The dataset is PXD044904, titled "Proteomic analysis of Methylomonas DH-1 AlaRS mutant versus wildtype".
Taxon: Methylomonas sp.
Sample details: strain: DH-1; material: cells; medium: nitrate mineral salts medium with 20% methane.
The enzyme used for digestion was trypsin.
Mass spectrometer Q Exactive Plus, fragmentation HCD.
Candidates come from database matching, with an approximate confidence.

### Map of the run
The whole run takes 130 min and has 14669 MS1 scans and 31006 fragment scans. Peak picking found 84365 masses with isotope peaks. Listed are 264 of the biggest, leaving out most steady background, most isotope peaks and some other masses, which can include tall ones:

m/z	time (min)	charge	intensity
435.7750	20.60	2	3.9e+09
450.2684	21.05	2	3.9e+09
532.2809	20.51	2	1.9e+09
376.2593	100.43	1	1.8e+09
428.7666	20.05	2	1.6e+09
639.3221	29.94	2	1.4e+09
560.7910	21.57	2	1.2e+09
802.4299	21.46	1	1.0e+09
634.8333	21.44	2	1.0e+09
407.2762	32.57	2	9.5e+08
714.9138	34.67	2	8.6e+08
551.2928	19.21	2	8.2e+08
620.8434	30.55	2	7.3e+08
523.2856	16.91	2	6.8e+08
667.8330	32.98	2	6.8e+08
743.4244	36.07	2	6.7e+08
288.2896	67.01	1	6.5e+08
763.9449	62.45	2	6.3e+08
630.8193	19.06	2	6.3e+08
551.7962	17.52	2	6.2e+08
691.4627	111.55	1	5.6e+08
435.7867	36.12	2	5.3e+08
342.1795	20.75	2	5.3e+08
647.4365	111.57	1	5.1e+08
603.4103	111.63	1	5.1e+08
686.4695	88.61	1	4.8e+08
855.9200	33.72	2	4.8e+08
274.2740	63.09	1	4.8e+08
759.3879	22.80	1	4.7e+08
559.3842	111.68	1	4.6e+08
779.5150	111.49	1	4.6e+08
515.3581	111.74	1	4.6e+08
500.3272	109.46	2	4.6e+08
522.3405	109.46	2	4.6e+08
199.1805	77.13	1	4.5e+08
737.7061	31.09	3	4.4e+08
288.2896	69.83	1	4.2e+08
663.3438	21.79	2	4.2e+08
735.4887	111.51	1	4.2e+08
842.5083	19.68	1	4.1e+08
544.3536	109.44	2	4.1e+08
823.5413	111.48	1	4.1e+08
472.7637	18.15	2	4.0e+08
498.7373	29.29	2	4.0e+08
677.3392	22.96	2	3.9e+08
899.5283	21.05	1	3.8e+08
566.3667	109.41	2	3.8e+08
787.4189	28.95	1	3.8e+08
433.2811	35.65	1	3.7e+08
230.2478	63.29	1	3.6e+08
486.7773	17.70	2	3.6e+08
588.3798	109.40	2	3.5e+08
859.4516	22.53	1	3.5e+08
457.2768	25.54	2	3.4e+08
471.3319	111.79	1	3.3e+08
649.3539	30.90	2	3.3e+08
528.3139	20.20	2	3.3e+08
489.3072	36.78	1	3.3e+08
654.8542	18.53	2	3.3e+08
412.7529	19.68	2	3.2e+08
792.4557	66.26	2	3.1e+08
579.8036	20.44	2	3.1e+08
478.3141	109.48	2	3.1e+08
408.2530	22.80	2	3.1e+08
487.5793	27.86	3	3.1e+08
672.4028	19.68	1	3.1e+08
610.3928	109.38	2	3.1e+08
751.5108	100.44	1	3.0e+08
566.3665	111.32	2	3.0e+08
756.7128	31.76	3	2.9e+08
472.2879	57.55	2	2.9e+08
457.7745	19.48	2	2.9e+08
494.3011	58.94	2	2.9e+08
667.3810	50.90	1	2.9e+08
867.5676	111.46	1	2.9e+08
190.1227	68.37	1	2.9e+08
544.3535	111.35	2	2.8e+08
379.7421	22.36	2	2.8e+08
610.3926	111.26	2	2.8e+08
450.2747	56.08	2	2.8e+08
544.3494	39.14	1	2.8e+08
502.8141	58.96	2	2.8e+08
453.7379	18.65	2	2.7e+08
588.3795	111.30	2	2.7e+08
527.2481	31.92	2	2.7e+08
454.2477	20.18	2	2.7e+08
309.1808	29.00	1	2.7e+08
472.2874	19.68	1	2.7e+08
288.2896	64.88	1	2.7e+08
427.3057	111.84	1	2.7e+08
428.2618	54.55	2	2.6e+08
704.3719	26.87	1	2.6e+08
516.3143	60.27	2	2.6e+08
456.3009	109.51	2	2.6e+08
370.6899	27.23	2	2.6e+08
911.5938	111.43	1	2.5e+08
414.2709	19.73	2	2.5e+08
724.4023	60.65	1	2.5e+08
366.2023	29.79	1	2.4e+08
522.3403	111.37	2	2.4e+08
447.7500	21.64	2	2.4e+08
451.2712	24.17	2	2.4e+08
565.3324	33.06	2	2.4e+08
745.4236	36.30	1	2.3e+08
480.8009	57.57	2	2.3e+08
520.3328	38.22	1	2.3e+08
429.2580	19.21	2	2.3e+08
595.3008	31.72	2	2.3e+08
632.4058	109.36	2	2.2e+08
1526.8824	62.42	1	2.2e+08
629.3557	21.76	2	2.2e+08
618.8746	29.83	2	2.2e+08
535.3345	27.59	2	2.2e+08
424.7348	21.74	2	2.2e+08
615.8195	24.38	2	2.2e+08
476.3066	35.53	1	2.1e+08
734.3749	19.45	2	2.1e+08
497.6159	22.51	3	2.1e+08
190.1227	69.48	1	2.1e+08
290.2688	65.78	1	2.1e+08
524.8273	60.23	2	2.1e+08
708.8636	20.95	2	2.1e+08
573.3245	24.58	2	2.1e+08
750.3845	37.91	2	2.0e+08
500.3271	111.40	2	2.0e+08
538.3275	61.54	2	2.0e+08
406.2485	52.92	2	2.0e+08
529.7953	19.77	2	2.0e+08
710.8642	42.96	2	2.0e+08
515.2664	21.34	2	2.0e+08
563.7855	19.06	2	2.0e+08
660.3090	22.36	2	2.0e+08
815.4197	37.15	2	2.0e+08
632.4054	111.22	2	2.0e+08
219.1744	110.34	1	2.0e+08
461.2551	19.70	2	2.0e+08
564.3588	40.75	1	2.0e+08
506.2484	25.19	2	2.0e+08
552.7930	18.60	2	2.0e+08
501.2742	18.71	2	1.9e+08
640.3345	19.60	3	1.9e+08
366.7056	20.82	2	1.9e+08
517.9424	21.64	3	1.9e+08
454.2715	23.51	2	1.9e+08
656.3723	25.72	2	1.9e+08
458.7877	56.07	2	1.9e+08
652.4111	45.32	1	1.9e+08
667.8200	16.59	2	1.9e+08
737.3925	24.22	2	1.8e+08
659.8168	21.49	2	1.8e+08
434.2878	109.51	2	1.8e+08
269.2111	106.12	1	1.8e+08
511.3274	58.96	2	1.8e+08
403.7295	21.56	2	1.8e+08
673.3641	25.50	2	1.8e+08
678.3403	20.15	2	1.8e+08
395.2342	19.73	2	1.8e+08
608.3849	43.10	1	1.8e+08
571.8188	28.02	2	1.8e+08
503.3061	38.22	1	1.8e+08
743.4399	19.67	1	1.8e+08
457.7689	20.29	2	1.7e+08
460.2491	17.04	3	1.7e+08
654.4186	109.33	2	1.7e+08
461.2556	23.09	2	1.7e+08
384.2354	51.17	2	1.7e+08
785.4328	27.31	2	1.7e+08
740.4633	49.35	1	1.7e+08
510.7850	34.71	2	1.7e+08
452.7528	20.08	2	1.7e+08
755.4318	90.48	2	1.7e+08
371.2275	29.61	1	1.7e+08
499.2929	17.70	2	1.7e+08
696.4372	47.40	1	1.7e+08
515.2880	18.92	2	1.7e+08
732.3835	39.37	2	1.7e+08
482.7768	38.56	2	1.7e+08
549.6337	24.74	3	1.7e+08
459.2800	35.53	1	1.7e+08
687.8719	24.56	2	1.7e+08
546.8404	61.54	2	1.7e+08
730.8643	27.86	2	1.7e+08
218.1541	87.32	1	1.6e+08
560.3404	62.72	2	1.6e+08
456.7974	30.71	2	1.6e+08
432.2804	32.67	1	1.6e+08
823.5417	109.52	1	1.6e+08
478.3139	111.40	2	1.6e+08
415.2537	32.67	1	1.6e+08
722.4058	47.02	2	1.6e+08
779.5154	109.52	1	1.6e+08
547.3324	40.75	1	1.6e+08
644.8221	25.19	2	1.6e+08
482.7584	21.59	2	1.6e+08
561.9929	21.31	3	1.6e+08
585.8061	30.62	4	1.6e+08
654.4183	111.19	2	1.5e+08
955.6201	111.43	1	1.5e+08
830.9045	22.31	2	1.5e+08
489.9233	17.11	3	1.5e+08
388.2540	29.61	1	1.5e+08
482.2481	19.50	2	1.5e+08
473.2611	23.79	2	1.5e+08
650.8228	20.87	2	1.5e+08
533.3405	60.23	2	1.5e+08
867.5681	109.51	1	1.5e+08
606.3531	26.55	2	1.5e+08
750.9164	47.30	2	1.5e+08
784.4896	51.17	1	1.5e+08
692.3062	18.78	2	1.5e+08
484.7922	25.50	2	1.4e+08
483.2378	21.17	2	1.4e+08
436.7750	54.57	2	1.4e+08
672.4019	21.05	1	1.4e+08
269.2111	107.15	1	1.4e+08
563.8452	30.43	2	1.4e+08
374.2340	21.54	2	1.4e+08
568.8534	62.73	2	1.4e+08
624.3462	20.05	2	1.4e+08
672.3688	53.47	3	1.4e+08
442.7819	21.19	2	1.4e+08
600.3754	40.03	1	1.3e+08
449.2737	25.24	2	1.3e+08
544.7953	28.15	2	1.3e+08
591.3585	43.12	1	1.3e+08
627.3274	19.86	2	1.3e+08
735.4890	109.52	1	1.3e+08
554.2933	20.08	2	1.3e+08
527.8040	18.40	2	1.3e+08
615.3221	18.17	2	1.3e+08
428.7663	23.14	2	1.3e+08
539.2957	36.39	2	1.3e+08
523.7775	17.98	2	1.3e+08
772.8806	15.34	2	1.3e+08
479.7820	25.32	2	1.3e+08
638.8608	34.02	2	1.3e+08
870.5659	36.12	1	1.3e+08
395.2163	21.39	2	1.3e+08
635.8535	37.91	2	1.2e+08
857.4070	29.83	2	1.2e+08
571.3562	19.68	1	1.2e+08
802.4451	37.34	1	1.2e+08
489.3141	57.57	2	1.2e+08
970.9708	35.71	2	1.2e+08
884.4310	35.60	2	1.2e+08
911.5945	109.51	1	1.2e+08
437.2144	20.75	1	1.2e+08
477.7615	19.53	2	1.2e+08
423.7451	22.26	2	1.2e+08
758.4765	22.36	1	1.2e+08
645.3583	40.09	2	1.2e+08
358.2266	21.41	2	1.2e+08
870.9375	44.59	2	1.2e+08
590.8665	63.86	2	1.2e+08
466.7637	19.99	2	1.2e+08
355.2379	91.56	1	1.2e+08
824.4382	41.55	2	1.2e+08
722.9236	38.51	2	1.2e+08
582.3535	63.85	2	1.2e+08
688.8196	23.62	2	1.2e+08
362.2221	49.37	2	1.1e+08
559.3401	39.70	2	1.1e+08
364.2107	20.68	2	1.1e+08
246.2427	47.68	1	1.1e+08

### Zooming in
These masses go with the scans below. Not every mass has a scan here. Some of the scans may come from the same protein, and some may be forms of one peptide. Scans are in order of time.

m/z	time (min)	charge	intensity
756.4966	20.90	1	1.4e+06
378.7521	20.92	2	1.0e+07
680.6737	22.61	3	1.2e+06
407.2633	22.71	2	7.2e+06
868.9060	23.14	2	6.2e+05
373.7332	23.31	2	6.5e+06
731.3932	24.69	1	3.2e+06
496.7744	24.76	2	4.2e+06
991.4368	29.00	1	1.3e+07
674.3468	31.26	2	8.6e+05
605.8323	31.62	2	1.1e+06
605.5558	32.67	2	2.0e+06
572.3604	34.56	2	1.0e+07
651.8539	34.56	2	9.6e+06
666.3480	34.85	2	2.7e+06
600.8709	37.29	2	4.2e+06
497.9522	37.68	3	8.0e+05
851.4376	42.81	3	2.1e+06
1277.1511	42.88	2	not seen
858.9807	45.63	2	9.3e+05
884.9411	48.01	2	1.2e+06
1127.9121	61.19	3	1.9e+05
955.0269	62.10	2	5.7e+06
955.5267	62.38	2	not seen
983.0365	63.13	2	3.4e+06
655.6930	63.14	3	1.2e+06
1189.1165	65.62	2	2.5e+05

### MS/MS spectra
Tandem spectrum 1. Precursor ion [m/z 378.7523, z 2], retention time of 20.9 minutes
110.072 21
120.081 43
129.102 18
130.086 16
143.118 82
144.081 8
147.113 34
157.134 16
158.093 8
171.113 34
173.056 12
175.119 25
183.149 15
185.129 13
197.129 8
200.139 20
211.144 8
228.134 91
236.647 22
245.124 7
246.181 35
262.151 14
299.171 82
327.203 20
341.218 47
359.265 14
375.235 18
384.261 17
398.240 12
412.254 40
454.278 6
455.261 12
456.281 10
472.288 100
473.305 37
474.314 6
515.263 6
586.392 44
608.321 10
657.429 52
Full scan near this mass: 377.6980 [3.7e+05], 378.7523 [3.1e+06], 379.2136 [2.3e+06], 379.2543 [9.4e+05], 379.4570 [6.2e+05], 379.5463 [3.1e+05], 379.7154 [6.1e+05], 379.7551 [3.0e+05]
Labelled peaks: y1 (147.113), y2 (246.181), y3 (359.265), y4 (473.305), y5 (586.392), y6 (657.429), b2 (171.113), b4 (398.240), y1-H2O (129.102), y1-NH3 (130.086), y4-NH3 (456.281), a2 (143.118), AIN internal (299.171), NLV internal (327.203), INL internal (341.218), AINL internal (412.254)
Peptide matches:
#1 VAINLVK (confident)

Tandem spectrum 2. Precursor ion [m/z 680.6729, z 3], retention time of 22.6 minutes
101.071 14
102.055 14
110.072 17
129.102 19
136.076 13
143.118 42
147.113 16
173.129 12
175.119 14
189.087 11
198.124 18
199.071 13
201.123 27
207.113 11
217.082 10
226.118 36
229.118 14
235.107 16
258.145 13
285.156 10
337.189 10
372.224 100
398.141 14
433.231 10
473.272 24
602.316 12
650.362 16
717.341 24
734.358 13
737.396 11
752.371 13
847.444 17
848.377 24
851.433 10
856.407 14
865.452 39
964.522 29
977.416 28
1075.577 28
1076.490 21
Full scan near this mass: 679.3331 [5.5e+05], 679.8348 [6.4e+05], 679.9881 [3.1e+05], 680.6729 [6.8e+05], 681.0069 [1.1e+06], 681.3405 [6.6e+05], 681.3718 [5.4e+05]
Labelled peaks: y1 (147.113), y3 (372.224), y4 (473.272), y5 (602.316), y6 (717.341), y7 (848.377), y8 (977.416), y9 (1076.490), b2 (201.123), b6 (650.362), b7 (737.396), b8 (865.452), b8^2+ (433.231), b9 (964.522), y1-H2O (129.102), y2-NH3 (258.145), b8-H2O (847.444), a2 (173.129), PQ-CO internal (198.124), PQ internal (226.118), VE internal (229.118), imm(Q) (101.071), imm(E) (102.055), imm(H) (110.072)
Peptide matches:
#1 ISIQHASQVVEMDETPQK (confident)

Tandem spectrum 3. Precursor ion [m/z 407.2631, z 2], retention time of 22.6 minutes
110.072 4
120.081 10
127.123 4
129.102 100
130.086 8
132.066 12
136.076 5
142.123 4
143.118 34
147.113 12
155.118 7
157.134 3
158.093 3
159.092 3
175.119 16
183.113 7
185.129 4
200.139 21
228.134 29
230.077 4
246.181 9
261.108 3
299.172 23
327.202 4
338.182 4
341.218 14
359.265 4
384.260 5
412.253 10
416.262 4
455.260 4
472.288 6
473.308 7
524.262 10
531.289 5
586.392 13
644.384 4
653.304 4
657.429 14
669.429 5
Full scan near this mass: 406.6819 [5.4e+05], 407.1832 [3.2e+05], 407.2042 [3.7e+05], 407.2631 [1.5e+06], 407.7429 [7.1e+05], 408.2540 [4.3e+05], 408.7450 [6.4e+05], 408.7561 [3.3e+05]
Against scan 1, the neutral mass is about 57.02 Da heavier. Shared peaks include scan 1's y1, y2, y3, y4, y5 and y6. Shifted by that mass: scan 1's b2 to 228.134, b4 to 455.260.
Labelled peaks: y1 (147.113), y2 (246.181), y3 (359.265), y4 (473.308), y5 (586.392), y6 (657.429), b2 (228.134), b3 (341.218), b4 (455.260), y1-NH3 (130.086), a1 (129.102), a2 (200.139), AI-CO internal (157.134), AI internal (185.129), AIN internal (299.172), NLV internal (327.202), AINL internal (412.253)
Peptide matches:
#1 [+57.0215]-VAINLVK (fairly confident)

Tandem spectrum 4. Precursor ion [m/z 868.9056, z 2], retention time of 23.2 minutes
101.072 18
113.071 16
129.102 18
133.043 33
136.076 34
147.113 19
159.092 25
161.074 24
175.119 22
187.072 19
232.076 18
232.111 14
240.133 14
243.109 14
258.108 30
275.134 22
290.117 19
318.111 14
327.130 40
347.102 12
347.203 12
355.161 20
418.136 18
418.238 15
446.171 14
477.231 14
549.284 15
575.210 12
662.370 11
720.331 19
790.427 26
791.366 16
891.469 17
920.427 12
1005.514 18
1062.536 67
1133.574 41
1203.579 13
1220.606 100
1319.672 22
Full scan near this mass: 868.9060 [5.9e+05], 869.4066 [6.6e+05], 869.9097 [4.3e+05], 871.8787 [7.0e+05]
Labelled peaks: y1 (175.119), y3 (347.203), y4 (418.238), y5 (549.284), y6 (662.370), y8 (790.427), y9 (891.469), y10 (1005.514), y11 (1062.536), y12 (1133.574), y13 (1220.606), y14 (1319.672), b2 (187.072), b3 (258.108), b4 (418.136), y13-NH3 (1203.579), AC[+57.0215] internal (232.076), AGN internal (243.109), DAC[+57.0215] internal (347.102), DAC[+57.0215]V internal (446.171), imm(C(cam)) (133.043)
Peptide matches:
#1 ADAC[+57.0215]VSAGNTGALMATAR (confident)

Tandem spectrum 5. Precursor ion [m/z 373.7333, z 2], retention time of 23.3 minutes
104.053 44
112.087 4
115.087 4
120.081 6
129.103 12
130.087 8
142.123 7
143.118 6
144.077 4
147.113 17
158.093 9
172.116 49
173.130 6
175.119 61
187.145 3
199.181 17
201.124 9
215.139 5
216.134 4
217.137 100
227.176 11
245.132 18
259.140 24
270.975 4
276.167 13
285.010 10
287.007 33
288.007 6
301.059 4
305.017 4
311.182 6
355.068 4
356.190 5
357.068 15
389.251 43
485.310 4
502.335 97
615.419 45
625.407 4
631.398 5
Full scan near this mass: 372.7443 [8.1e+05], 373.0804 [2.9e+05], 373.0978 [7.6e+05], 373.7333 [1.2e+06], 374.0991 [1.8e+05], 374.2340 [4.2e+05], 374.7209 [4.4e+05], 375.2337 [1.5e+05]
Labelled peaks: no assignments
Peptide matches: none found

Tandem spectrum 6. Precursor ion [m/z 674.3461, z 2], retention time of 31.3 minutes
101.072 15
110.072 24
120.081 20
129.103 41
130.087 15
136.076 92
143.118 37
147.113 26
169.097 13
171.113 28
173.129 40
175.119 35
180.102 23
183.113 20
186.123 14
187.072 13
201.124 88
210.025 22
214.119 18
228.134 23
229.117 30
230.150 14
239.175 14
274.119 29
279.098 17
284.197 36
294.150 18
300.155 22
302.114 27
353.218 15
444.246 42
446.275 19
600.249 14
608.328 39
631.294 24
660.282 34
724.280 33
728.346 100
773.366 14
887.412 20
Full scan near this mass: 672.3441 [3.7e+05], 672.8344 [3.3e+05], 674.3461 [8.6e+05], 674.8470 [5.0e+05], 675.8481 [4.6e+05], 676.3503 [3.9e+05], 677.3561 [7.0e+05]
Labelled peaks: y1 (147.113), y2 (294.150), y6 (724.280), b2 (171.113), b3 (284.197), y1-H2O (129.103), y1-NH3 (130.087), y2-CH4SO (230.150), y6-CH4SO (660.282), y7-CH4SO (773.366), y8-CH4SO (887.412), a2 (143.118)
Peptide matches:
#1 IGLLNIGEEDM[+15.9949]K (fairly confident)

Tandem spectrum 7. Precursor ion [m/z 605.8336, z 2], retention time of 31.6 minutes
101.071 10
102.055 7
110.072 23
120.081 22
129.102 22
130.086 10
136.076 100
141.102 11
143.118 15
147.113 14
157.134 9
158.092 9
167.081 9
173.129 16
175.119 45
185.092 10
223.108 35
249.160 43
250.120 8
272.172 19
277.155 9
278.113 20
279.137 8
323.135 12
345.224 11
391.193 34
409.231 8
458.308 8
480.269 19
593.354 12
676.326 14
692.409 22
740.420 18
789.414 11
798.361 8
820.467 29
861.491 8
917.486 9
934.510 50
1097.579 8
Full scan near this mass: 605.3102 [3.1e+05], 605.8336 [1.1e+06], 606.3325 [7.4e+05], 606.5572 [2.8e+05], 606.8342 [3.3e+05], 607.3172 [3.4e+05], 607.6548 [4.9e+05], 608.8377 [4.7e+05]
Labelled peaks: y1 (175.119), y3 (345.224), y4 (458.308), y6 (692.409), y8 (820.467), y9 (934.510), y10 (1097.579), b2 (277.155), b3 (391.193), y1-NH3 (158.092), y9-NH3 (917.486), a2 (249.160), YN-CO internal (250.120), YN internal (278.113), imm(F) (120.081), imm(Y) (136.076)
Peptide matches:
#1 LYNGASFIGLR (confident)

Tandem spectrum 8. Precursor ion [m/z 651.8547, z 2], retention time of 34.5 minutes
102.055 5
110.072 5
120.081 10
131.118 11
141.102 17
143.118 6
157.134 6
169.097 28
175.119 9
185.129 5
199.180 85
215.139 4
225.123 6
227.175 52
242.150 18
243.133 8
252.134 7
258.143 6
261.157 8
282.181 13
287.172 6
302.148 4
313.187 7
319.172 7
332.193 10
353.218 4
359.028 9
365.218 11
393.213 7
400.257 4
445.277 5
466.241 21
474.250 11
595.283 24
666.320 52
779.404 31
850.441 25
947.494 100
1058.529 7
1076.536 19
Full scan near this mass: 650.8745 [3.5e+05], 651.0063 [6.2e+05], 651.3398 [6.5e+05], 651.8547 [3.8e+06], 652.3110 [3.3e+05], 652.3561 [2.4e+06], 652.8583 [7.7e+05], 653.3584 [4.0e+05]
Labelled peaks: y1 (175.119), y3 (319.172), y4 (466.241), y5 (595.283), y6 (666.320), y7 (779.404), y8 (850.441), y9 (947.494), y9^2+ (474.250), y10 (1076.536), b2 (227.175), y3-NH3 (302.148), y10-H2O (1058.529), a2 (199.180), PA-CO internal (141.102), AL-CO internal (157.134), PA internal (169.097), AL internal (185.129), LE-CO internal (215.139), LE-H2O internal (225.123), LE internal (243.133), PAL internal (282.181), PALA internal (353.218), imm(E) (102.055), imm(F) (120.081)
Peptide matches:
#1 LLEPALAEFSGR (confident)

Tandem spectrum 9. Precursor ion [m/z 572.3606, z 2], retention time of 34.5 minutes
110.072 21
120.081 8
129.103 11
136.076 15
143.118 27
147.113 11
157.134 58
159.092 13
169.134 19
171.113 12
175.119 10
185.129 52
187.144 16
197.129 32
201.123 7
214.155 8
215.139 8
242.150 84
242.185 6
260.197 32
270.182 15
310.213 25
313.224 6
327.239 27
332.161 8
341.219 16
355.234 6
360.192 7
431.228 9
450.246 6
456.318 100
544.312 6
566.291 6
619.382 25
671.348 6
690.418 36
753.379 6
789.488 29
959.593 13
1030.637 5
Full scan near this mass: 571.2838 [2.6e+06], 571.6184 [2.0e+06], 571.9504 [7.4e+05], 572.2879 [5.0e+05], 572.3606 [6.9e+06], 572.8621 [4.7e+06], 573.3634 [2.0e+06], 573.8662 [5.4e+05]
Labelled peaks: y1 (147.113), y2 (260.197), y4 (456.318), y5 (619.382), y6 (690.418), y7 (789.488), y9 (959.593), y10 (1030.637), b2 (185.129), b3 (242.150), b4 (355.234), y1-H2O (129.103), y2-H2O (242.185), a2 (157.134), a3 (214.155), a4 (327.239), GL-CO internal (143.118), PV-CO internal (169.134), GL internal (171.113), PV internal (197.129), GLV internal (270.182), PVL internal (310.213), AYP internal (332.161), AGLV internal (341.219), YPV internal (360.192), VAYP internal (431.228), imm(Y) (136.076)
Peptide matches:
#1 LAGLVAYPVLK (confident)

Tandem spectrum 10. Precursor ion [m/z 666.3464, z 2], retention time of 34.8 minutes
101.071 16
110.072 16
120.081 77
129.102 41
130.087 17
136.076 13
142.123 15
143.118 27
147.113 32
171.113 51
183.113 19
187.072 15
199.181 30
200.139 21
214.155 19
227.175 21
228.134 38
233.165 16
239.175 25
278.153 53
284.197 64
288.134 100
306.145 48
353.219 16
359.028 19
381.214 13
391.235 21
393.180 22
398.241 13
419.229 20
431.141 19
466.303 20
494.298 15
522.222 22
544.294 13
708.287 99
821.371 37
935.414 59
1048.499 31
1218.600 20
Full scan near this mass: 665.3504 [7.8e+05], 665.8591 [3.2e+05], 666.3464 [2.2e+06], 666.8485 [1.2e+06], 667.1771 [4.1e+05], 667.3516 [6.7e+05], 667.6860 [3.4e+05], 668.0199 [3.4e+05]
Compared with scan 6, this peptide measures about 16.00 Da lighter. Shared peaks include that scan's b2, b3 and y1. Shifted by that mass: scan 6's y2 to 278.153, y6 to 708.287.
Labelled peaks: y1 (147.113), y2 (278.153), y3 (393.180), y4 (522.222), y6 (708.287), y7 (821.371), y8 (935.414), y9 (1048.499), y11 (1218.600), b2 (171.113), b3 (284.197), y1-H2O (129.102), y1-NH3 (130.087), b5-NH3 (494.298), a2 (143.118), GE internal (187.072), LL-CO internal (199.181), LN-CO internal (200.139), LL internal (227.175), LN internal (228.134), GLLN internal (398.241), GEED internal (431.141)
Peptide matches:
#1 IGLLNIGEEDMK (confident)

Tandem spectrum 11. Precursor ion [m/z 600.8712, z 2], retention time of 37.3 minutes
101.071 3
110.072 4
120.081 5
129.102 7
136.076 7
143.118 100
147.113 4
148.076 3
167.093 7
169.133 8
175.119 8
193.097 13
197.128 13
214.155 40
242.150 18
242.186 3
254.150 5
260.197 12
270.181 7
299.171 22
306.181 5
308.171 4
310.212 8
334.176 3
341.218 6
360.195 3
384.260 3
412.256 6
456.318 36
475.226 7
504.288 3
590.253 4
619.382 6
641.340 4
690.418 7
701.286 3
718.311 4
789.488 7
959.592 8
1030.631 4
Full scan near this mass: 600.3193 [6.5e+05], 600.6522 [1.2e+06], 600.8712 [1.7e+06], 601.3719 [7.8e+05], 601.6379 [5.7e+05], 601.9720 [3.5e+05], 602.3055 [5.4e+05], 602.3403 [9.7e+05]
Compared with scan 9, this peptide measures about 57.02 Da heavier. Shared peaks include that scan's y1, y2, y4, y5, y6, y7, y9 and y10. Moved by the same mass: scan 9's b2 to 242.150, b3 to 299.171, b4 to 412.256.
Labelled peaks: y1 (147.113), y2 (260.197), y4 (456.318), y5 (619.382), y6 (690.418), y7 (789.488), y9 (959.592), y10 (1030.631), b2 (242.150), b3 (299.171), b4 (412.256), y1-H2O (129.102), y2-H2O (242.186), a1 (143.118), a2 (214.155), a4 (384.260), PV-CO internal (169.133), PV internal (197.128), GLV internal (270.181), PVL internal (310.212), VAY internal (334.176), AGLV internal (341.218), YPV internal (360.195), imm(Y) (136.076)
Peptide matches:
#1 [+57.0215]-LAGLVAYPVLK (fairly confident)

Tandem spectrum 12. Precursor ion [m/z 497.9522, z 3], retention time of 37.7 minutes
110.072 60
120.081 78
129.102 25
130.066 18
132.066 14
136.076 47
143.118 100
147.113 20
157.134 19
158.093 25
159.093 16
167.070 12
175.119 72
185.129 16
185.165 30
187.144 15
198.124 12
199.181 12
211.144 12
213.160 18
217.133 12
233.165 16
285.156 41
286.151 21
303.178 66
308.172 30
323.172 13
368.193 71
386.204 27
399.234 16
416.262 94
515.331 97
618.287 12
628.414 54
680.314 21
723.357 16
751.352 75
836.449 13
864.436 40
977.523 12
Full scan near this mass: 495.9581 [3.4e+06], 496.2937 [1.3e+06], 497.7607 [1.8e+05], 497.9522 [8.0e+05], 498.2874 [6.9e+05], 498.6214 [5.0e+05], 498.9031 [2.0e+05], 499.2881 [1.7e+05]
Labelled peaks: y1 (175.119), y3 (303.178), y4 (416.262), y5 (515.331), y6 (628.414), b3 (308.172), b6 (680.314), b7 (751.352), b8 (864.436), b9 (977.523), y1-NH3 (158.093), y3-NH3 (286.151), y4-NH3 (399.234), a2 (143.118), a7 (723.357), AI-CO internal (157.134), AI internal (185.129), IV-CO internal (185.165), IV internal (213.160), imm(H) (110.072), imm(W) (159.093)
Peptide matches:
#1 LGHWGEAIIVLGAR (confident)

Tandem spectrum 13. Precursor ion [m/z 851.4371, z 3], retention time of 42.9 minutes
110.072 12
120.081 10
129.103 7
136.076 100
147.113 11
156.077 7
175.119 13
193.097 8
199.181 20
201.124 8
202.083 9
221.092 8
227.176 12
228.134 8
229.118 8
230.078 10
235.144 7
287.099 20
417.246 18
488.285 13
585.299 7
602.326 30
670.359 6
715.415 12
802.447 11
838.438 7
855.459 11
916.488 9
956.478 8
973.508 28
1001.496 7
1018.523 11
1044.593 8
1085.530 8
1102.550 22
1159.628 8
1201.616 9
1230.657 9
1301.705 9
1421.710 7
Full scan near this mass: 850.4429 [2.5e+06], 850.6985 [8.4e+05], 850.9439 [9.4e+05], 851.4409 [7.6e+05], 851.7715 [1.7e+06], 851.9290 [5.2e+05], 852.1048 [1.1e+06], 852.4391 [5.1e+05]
Labelled peaks: y1 (147.113), y4 (417.246), y5 (488.285), y6 (602.326), y7 (715.415), y8 (802.447), y9 (916.488), y10 (973.508), y11 (1102.550), y12 (1201.616), y14 (1421.710), b2 (227.176), b8 (855.459), b9 (1018.523), y1-H2O (129.103), y6-NH3 (585.299), y10-NH3 (956.478), y11-NH3 (1085.530), b8-NH3 (838.438), b9-NH3 (1001.496), a2 (199.181), GY-CO internal (193.097), SI internal (201.124), NS internal (202.083), GY internal (221.092), LN internal (228.134), VE internal (229.118), imm(Y) (136.076)
Peptide matches:
#1 LLENSALNYIGYVEGNSINAGNVK (confident)

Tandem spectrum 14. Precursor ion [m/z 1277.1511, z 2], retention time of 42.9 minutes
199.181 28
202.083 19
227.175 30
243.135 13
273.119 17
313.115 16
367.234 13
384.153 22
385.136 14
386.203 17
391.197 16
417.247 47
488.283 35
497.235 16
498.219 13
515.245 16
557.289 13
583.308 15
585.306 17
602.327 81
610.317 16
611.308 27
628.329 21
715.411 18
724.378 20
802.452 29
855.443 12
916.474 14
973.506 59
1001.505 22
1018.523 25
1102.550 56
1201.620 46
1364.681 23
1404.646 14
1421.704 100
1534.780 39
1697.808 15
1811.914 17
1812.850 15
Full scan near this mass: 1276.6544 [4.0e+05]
Labelled peaks: y4 (417.247), y5 (488.283), y6 (602.327), y7 (715.411), y10 (973.506), y11 (1102.550), y12 (1201.620), y13 (1364.681), y14 (1421.704), y15 (1534.780), b2 (227.175), b5 (557.289), b6 (628.329), b9 (1018.523), y6-NH3 (585.306), b6-H2O (610.317), b6-NH3 (611.308), a2 (199.181), NS internal (202.083), LE internal (243.135), NSA internal (273.119), NSAL internal (386.203), LNY internal (391.197)
Peptide matches:
#1 LLENSALNYIGYVEGNSINAGNVK isolated at M+1 (confident)

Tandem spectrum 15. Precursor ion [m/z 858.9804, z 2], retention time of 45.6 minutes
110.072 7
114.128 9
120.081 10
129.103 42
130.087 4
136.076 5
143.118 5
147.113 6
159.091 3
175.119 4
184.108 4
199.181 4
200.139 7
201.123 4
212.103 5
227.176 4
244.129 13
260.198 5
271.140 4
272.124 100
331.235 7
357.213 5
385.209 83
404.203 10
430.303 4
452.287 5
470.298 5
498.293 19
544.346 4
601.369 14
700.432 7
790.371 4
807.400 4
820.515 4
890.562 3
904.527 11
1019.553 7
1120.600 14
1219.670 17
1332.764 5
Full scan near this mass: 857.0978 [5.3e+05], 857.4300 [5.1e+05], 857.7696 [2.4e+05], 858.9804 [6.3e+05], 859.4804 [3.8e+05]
Labelled peaks: y1 (147.113), y2 (260.198), y3 (331.235), y4 (430.303), y5 (544.346), y6 (601.369), y7 (700.432), y9 (904.527), y10 (1019.553), y11 (1120.600), y12 (1219.670), y13 (1332.764), b2 (272.124), b3 (385.209), b4 (498.293), y1-NH3 (130.087), a1 (129.103), a2 (244.129), a3 (357.213), a4 (470.298), LI-CO internal (199.181), VT internal (201.123), LI internal (227.176), VGN internal (271.140), imm(F) (120.081)
Peptide matches:
#1 [+57.0215]-VDLIVTDGFVGNVALK (leaning)

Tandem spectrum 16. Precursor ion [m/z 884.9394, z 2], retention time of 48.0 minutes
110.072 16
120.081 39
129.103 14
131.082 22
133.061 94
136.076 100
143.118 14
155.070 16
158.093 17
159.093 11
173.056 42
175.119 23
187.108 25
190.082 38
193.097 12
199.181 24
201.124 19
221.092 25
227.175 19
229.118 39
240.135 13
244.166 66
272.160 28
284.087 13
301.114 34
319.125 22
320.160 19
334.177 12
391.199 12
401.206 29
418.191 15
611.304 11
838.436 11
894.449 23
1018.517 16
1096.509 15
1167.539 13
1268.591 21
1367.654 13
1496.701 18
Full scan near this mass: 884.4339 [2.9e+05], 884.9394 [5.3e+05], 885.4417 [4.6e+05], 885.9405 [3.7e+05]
Relative to scan 13, this peptide measures about 783.43 Da lighter. Recurring here: scan 13's b2 and b9. Moved by the same mass: scan 13's y9 to 133.061 (y1 here), y10 to 190.082 (y2 here), y11 to 319.125 (y3 here), y12 to 418.191 (y4 here).
Labelled peaks: y1 (133.061), y2 (190.082), y3 (319.125), y4 (418.191), b2 (227.175), b9 (1018.517), y2-NH3 (173.056), y3-H2O (301.114), b6-NH3 (611.304), b8-NH3 (838.436), a2 (199.181), GY-CO internal (193.097), VE-CO internal (201.124), GY internal (221.092), VE internal (229.118), SAL internal (272.160), GYV internal (320.160), YIG internal (334.177), LNY internal (391.199), imm(Y) (136.076)
Peptide matches:
#1 LLENSALNYIGYVEGN (fairly confident)

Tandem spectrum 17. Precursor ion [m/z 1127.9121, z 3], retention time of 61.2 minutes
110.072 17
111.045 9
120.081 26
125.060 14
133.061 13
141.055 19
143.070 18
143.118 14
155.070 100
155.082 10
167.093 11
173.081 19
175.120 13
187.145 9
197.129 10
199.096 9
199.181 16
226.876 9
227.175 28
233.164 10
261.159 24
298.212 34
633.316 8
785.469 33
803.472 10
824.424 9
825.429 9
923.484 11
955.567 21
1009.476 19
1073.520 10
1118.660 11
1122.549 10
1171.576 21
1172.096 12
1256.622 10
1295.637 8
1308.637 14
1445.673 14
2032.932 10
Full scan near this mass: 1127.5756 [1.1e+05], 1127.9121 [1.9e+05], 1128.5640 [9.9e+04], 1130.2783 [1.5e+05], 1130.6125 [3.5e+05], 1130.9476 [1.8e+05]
Labelled peaks: y1 (175.120), y5 (633.316), y8 (1009.476), y9 (1122.549), y10 (1308.637), y11 (1445.673), y16 (2032.932), y17^2+ (1073.520), y19^2+ (1171.576), y21^2+ (1256.622), b2 (227.175), b3 (298.212), a2 (199.181), imm(H) (110.072), imm(F) (120.081)
Peptide matches:
#1 LLALQDESGLPVISEEELHWIQTFWNSAR (fairly confident)

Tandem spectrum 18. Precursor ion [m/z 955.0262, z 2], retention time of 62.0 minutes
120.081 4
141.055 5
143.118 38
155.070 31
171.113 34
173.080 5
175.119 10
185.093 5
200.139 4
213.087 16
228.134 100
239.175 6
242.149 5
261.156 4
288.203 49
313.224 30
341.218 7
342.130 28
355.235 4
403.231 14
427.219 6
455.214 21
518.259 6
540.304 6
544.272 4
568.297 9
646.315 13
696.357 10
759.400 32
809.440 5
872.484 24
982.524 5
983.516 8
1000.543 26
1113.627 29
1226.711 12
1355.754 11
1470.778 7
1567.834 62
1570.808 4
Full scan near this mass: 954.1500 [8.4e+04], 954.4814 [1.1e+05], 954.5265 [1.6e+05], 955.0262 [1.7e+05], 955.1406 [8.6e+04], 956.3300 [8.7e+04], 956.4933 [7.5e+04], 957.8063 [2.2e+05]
Labelled peaks: y1 (175.119), y2 (288.203), y3 (403.231), y4 (518.259), y5 (646.315), y6 (759.400), y7 (872.484), y8 (1000.543), y9 (1113.627), y10 (1226.711), y11 (1355.754), y12 (1470.778), y13 (1567.834), b2 (171.113), b3 (228.134), b4 (341.218), y8-H2O (982.524), y8-NH3 (983.516), a2 (143.118), a3 (200.139), a4 (313.224), PD-CO internal (185.093), PD internal (213.087), LQ internal (242.149), PDE internal (342.130), LLQ internal (355.235), LPDE internal (455.214), PDELL internal (568.297), PDELLQ internal (696.357)
Peptide matches:
#1 AVGLPDELLQILQDDLR isolated at M+1 (confident)

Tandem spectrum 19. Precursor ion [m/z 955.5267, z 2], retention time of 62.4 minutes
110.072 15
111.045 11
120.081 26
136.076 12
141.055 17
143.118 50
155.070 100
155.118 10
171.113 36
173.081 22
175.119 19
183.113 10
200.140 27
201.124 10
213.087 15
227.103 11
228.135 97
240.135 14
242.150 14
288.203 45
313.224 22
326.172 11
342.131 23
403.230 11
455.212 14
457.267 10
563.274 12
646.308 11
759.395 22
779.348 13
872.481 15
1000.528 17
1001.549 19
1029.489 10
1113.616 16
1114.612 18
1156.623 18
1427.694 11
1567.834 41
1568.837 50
Labelled peaks: y1 (175.119), y2 (288.203), y3 (403.230), y5 (646.308), y6 (759.395), y7 (872.481), y9 (1113.616), y13 (1567.834), b2 (171.113), b3 (228.135), a2 (143.118), a3 (200.140), PD internal (213.087), LQ internal (242.150), LPD internal (326.172), PDE internal (342.131), LPDE internal (455.212), y9 isotope (1114.612), y13 isotope (1568.837)
Peptide matches:
#1 AVGLPDELLQILQDDLR isolated at M+2 (confident)

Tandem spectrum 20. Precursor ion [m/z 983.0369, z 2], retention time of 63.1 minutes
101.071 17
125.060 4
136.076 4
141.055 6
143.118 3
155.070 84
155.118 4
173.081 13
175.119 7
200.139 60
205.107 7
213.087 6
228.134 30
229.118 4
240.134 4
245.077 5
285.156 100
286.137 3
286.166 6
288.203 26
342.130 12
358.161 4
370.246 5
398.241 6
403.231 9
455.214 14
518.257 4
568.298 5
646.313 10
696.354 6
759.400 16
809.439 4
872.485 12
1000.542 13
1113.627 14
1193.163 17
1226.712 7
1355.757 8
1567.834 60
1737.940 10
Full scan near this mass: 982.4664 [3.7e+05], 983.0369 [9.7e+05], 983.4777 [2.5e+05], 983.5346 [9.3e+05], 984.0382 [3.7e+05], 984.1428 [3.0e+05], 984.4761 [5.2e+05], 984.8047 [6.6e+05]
Labelled peaks: y1 (175.119), y2 (288.203), y3 (403.231), y4 (518.257), y5 (646.313), y6 (759.400), y7 (872.485), y8 (1000.542), y9 (1113.627), y10 (1226.712), y11 (1355.757), y13 (1567.834), y15 (1737.940), b2 (228.134), b3 (285.156), b4 (398.241), a1 (101.071), a2 (200.139), a4 (370.246), PD internal (213.087), DL internal (229.118), DE internal (245.077), PDE internal (342.130), DEL internal (358.161), LPDE internal (455.214), PDELL internal (568.298), PDELLQ internal (696.354)
Peptide matches:
#1 [+57.0215]-AVGLPDELLQILQDDLR (leaning)

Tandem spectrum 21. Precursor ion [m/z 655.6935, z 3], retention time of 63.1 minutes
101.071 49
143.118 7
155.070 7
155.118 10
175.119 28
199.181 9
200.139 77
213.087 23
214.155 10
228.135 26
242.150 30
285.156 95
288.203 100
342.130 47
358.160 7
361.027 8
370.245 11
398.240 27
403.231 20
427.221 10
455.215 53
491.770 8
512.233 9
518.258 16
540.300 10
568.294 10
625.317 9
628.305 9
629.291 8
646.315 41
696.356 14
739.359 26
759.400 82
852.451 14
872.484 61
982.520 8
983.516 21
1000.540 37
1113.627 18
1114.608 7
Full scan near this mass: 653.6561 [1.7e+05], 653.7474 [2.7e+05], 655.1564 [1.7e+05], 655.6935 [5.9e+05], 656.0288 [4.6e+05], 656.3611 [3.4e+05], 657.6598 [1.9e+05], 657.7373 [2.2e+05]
Labelled peaks: y1 (175.119), y2 (288.203), y3 (403.231), y4 (518.258), y5 (646.315), y6 (759.400), y7 (872.484), y8 (1000.540), y9 (1113.627), b2 (228.135), b3 (285.156), b4 (398.240), b7 (739.359), b8 (852.451), y5-H2O (628.305), y5-NH3 (629.291), y8-NH3 (983.516), y8-H2O^2+ (491.770), a1 (101.071), a2 (200.139), a4 (370.245), PD internal (213.087), LQ-CO internal (214.155), LQ internal (242.150), PDE internal (342.130), DEL internal (358.160), LPDE internal (455.215), PDELLQ internal (696.356)
Peptide matches:
#1 [+57.0215]-AVGLPDELLQILQDDLR (leaning)

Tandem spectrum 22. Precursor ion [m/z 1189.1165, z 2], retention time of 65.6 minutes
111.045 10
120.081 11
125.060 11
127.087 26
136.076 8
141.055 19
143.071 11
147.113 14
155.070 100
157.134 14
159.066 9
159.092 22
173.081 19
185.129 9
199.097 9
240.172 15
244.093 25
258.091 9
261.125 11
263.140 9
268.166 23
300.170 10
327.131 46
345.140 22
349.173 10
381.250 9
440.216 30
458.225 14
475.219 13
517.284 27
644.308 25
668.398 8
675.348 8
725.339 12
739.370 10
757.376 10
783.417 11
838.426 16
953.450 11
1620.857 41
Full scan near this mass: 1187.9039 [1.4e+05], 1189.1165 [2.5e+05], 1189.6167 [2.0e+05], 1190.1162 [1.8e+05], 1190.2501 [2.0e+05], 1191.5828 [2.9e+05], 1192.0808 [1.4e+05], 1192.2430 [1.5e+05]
Labelled peaks: y1 (147.113), y3 (349.173), y6 (725.339), y7 (838.426), y8 (953.450), y15 (1620.857), b2 (244.093), b3 (345.140), b4 (458.225), b5 (644.308), b6 (757.376), b3-H2O (327.131), b4-H2O (440.216), b6-H2O (739.370), YV internal (263.140), LPG internal (268.166), LW internal (300.170), LPGL internal (381.250), imm(Y) (136.076), imm(W) (159.092)
Peptide matches:
#1 DQTLWLPGLSSLLDLNYVSDK (confident)

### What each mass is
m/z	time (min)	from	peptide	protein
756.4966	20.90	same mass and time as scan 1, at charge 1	VAINLVK	plsX
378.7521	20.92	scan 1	VAINLVK	plsX
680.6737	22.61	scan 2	ISIQHASQVVEMDETPQK	plsX
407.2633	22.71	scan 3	[+57.0215]-VAINLVK	plsX
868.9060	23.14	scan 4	ADAC[+57.0215]VSAGNTGALMATAR	plsX
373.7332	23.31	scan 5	no label	-
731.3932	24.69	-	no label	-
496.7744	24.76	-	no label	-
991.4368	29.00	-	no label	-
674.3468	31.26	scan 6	IGLLNIGEEDM[+15.9949]K	plsX
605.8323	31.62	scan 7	LYNGASFIGLR	plsX
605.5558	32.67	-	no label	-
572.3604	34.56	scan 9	LAGLVAYPVLK	plsX
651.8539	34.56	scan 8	LLEPALAEFSGR	plsX
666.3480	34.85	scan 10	IGLLNIGEEDMK	plsX
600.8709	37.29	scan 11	[+57.0215]-LAGLVAYPVLK	plsX
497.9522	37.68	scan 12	LGHWGEAIIVLGAR	Phosphoadenosine phosphosulphate reductase domain-containing protein (A0AA91DCF0)
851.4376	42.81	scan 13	LLENSALNYIGYVEGNSINAGNVK	plsX
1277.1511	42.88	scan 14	LLENSALNYIGYVEGNSINAGNVK isolated at M+1	plsX
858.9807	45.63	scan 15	[+57.0215]-VDLIVTDGFVGNVALK (uncertain)	plsX, if the peptide is right
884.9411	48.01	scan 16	LLENSALNYIGYVEGN	plsX
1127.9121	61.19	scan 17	LLALQDESGLPVISEEELHWIQTFWNSAR	Phosphoadenosine phosphosulphate reductase domain-containing protein (A0AA91DCF0)
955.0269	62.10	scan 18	AVGLPDELLQILQDDLR isolated at M+1	Phosphoadenosine phosphosulphate reductase domain-containing protein (A0AA91DCF0)
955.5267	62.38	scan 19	AVGLPDELLQILQDDLR isolated at M+2	Phosphoadenosine phosphosulphate reductase domain-containing protein (A0AA91DCF0)
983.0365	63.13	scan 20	[+57.0215]-AVGLPDELLQILQDDLR (uncertain)	Phosphoadenosine phosphosulphate reductase domain-containing protein (A0AA91DCF0), if the peptide is right
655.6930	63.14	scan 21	[+57.0215]-AVGLPDELLQILQDDLR (uncertain)	Phosphoadenosine phosphosulphate reductase domain-containing protein (A0AA91DCF0), if the peptide is right
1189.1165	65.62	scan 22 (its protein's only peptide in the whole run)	DQTLWLPGLSSLLDLNYVSDK	lptD (rests on one peptide)

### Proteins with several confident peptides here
- Scans 1, 2, 3, 4, 6, 7, 8, 9, 10, 11, 13, 14 and 16: 9 peptides of Phosphate acyltransferase (plsX, A0AA91I493, Methylomonas koyamae). These scans cover residues 49-78, 90-96, 100-117, 180-191, 202-225, 266-276 and 286-296 of its 344 residues. Scan 15 may belong here too.
- Scans 12, 17, 18 and 19: 3 peptides of Phosphoadenosine phosphosulphate reductase domain-containing protein (A1356_11935, A0AA91DCF0, Methylomonas koyamae). These scans cover residues 138-151, 313-341 and 404-420 of its 431 residues. Scans 20 and 21 may belong here too.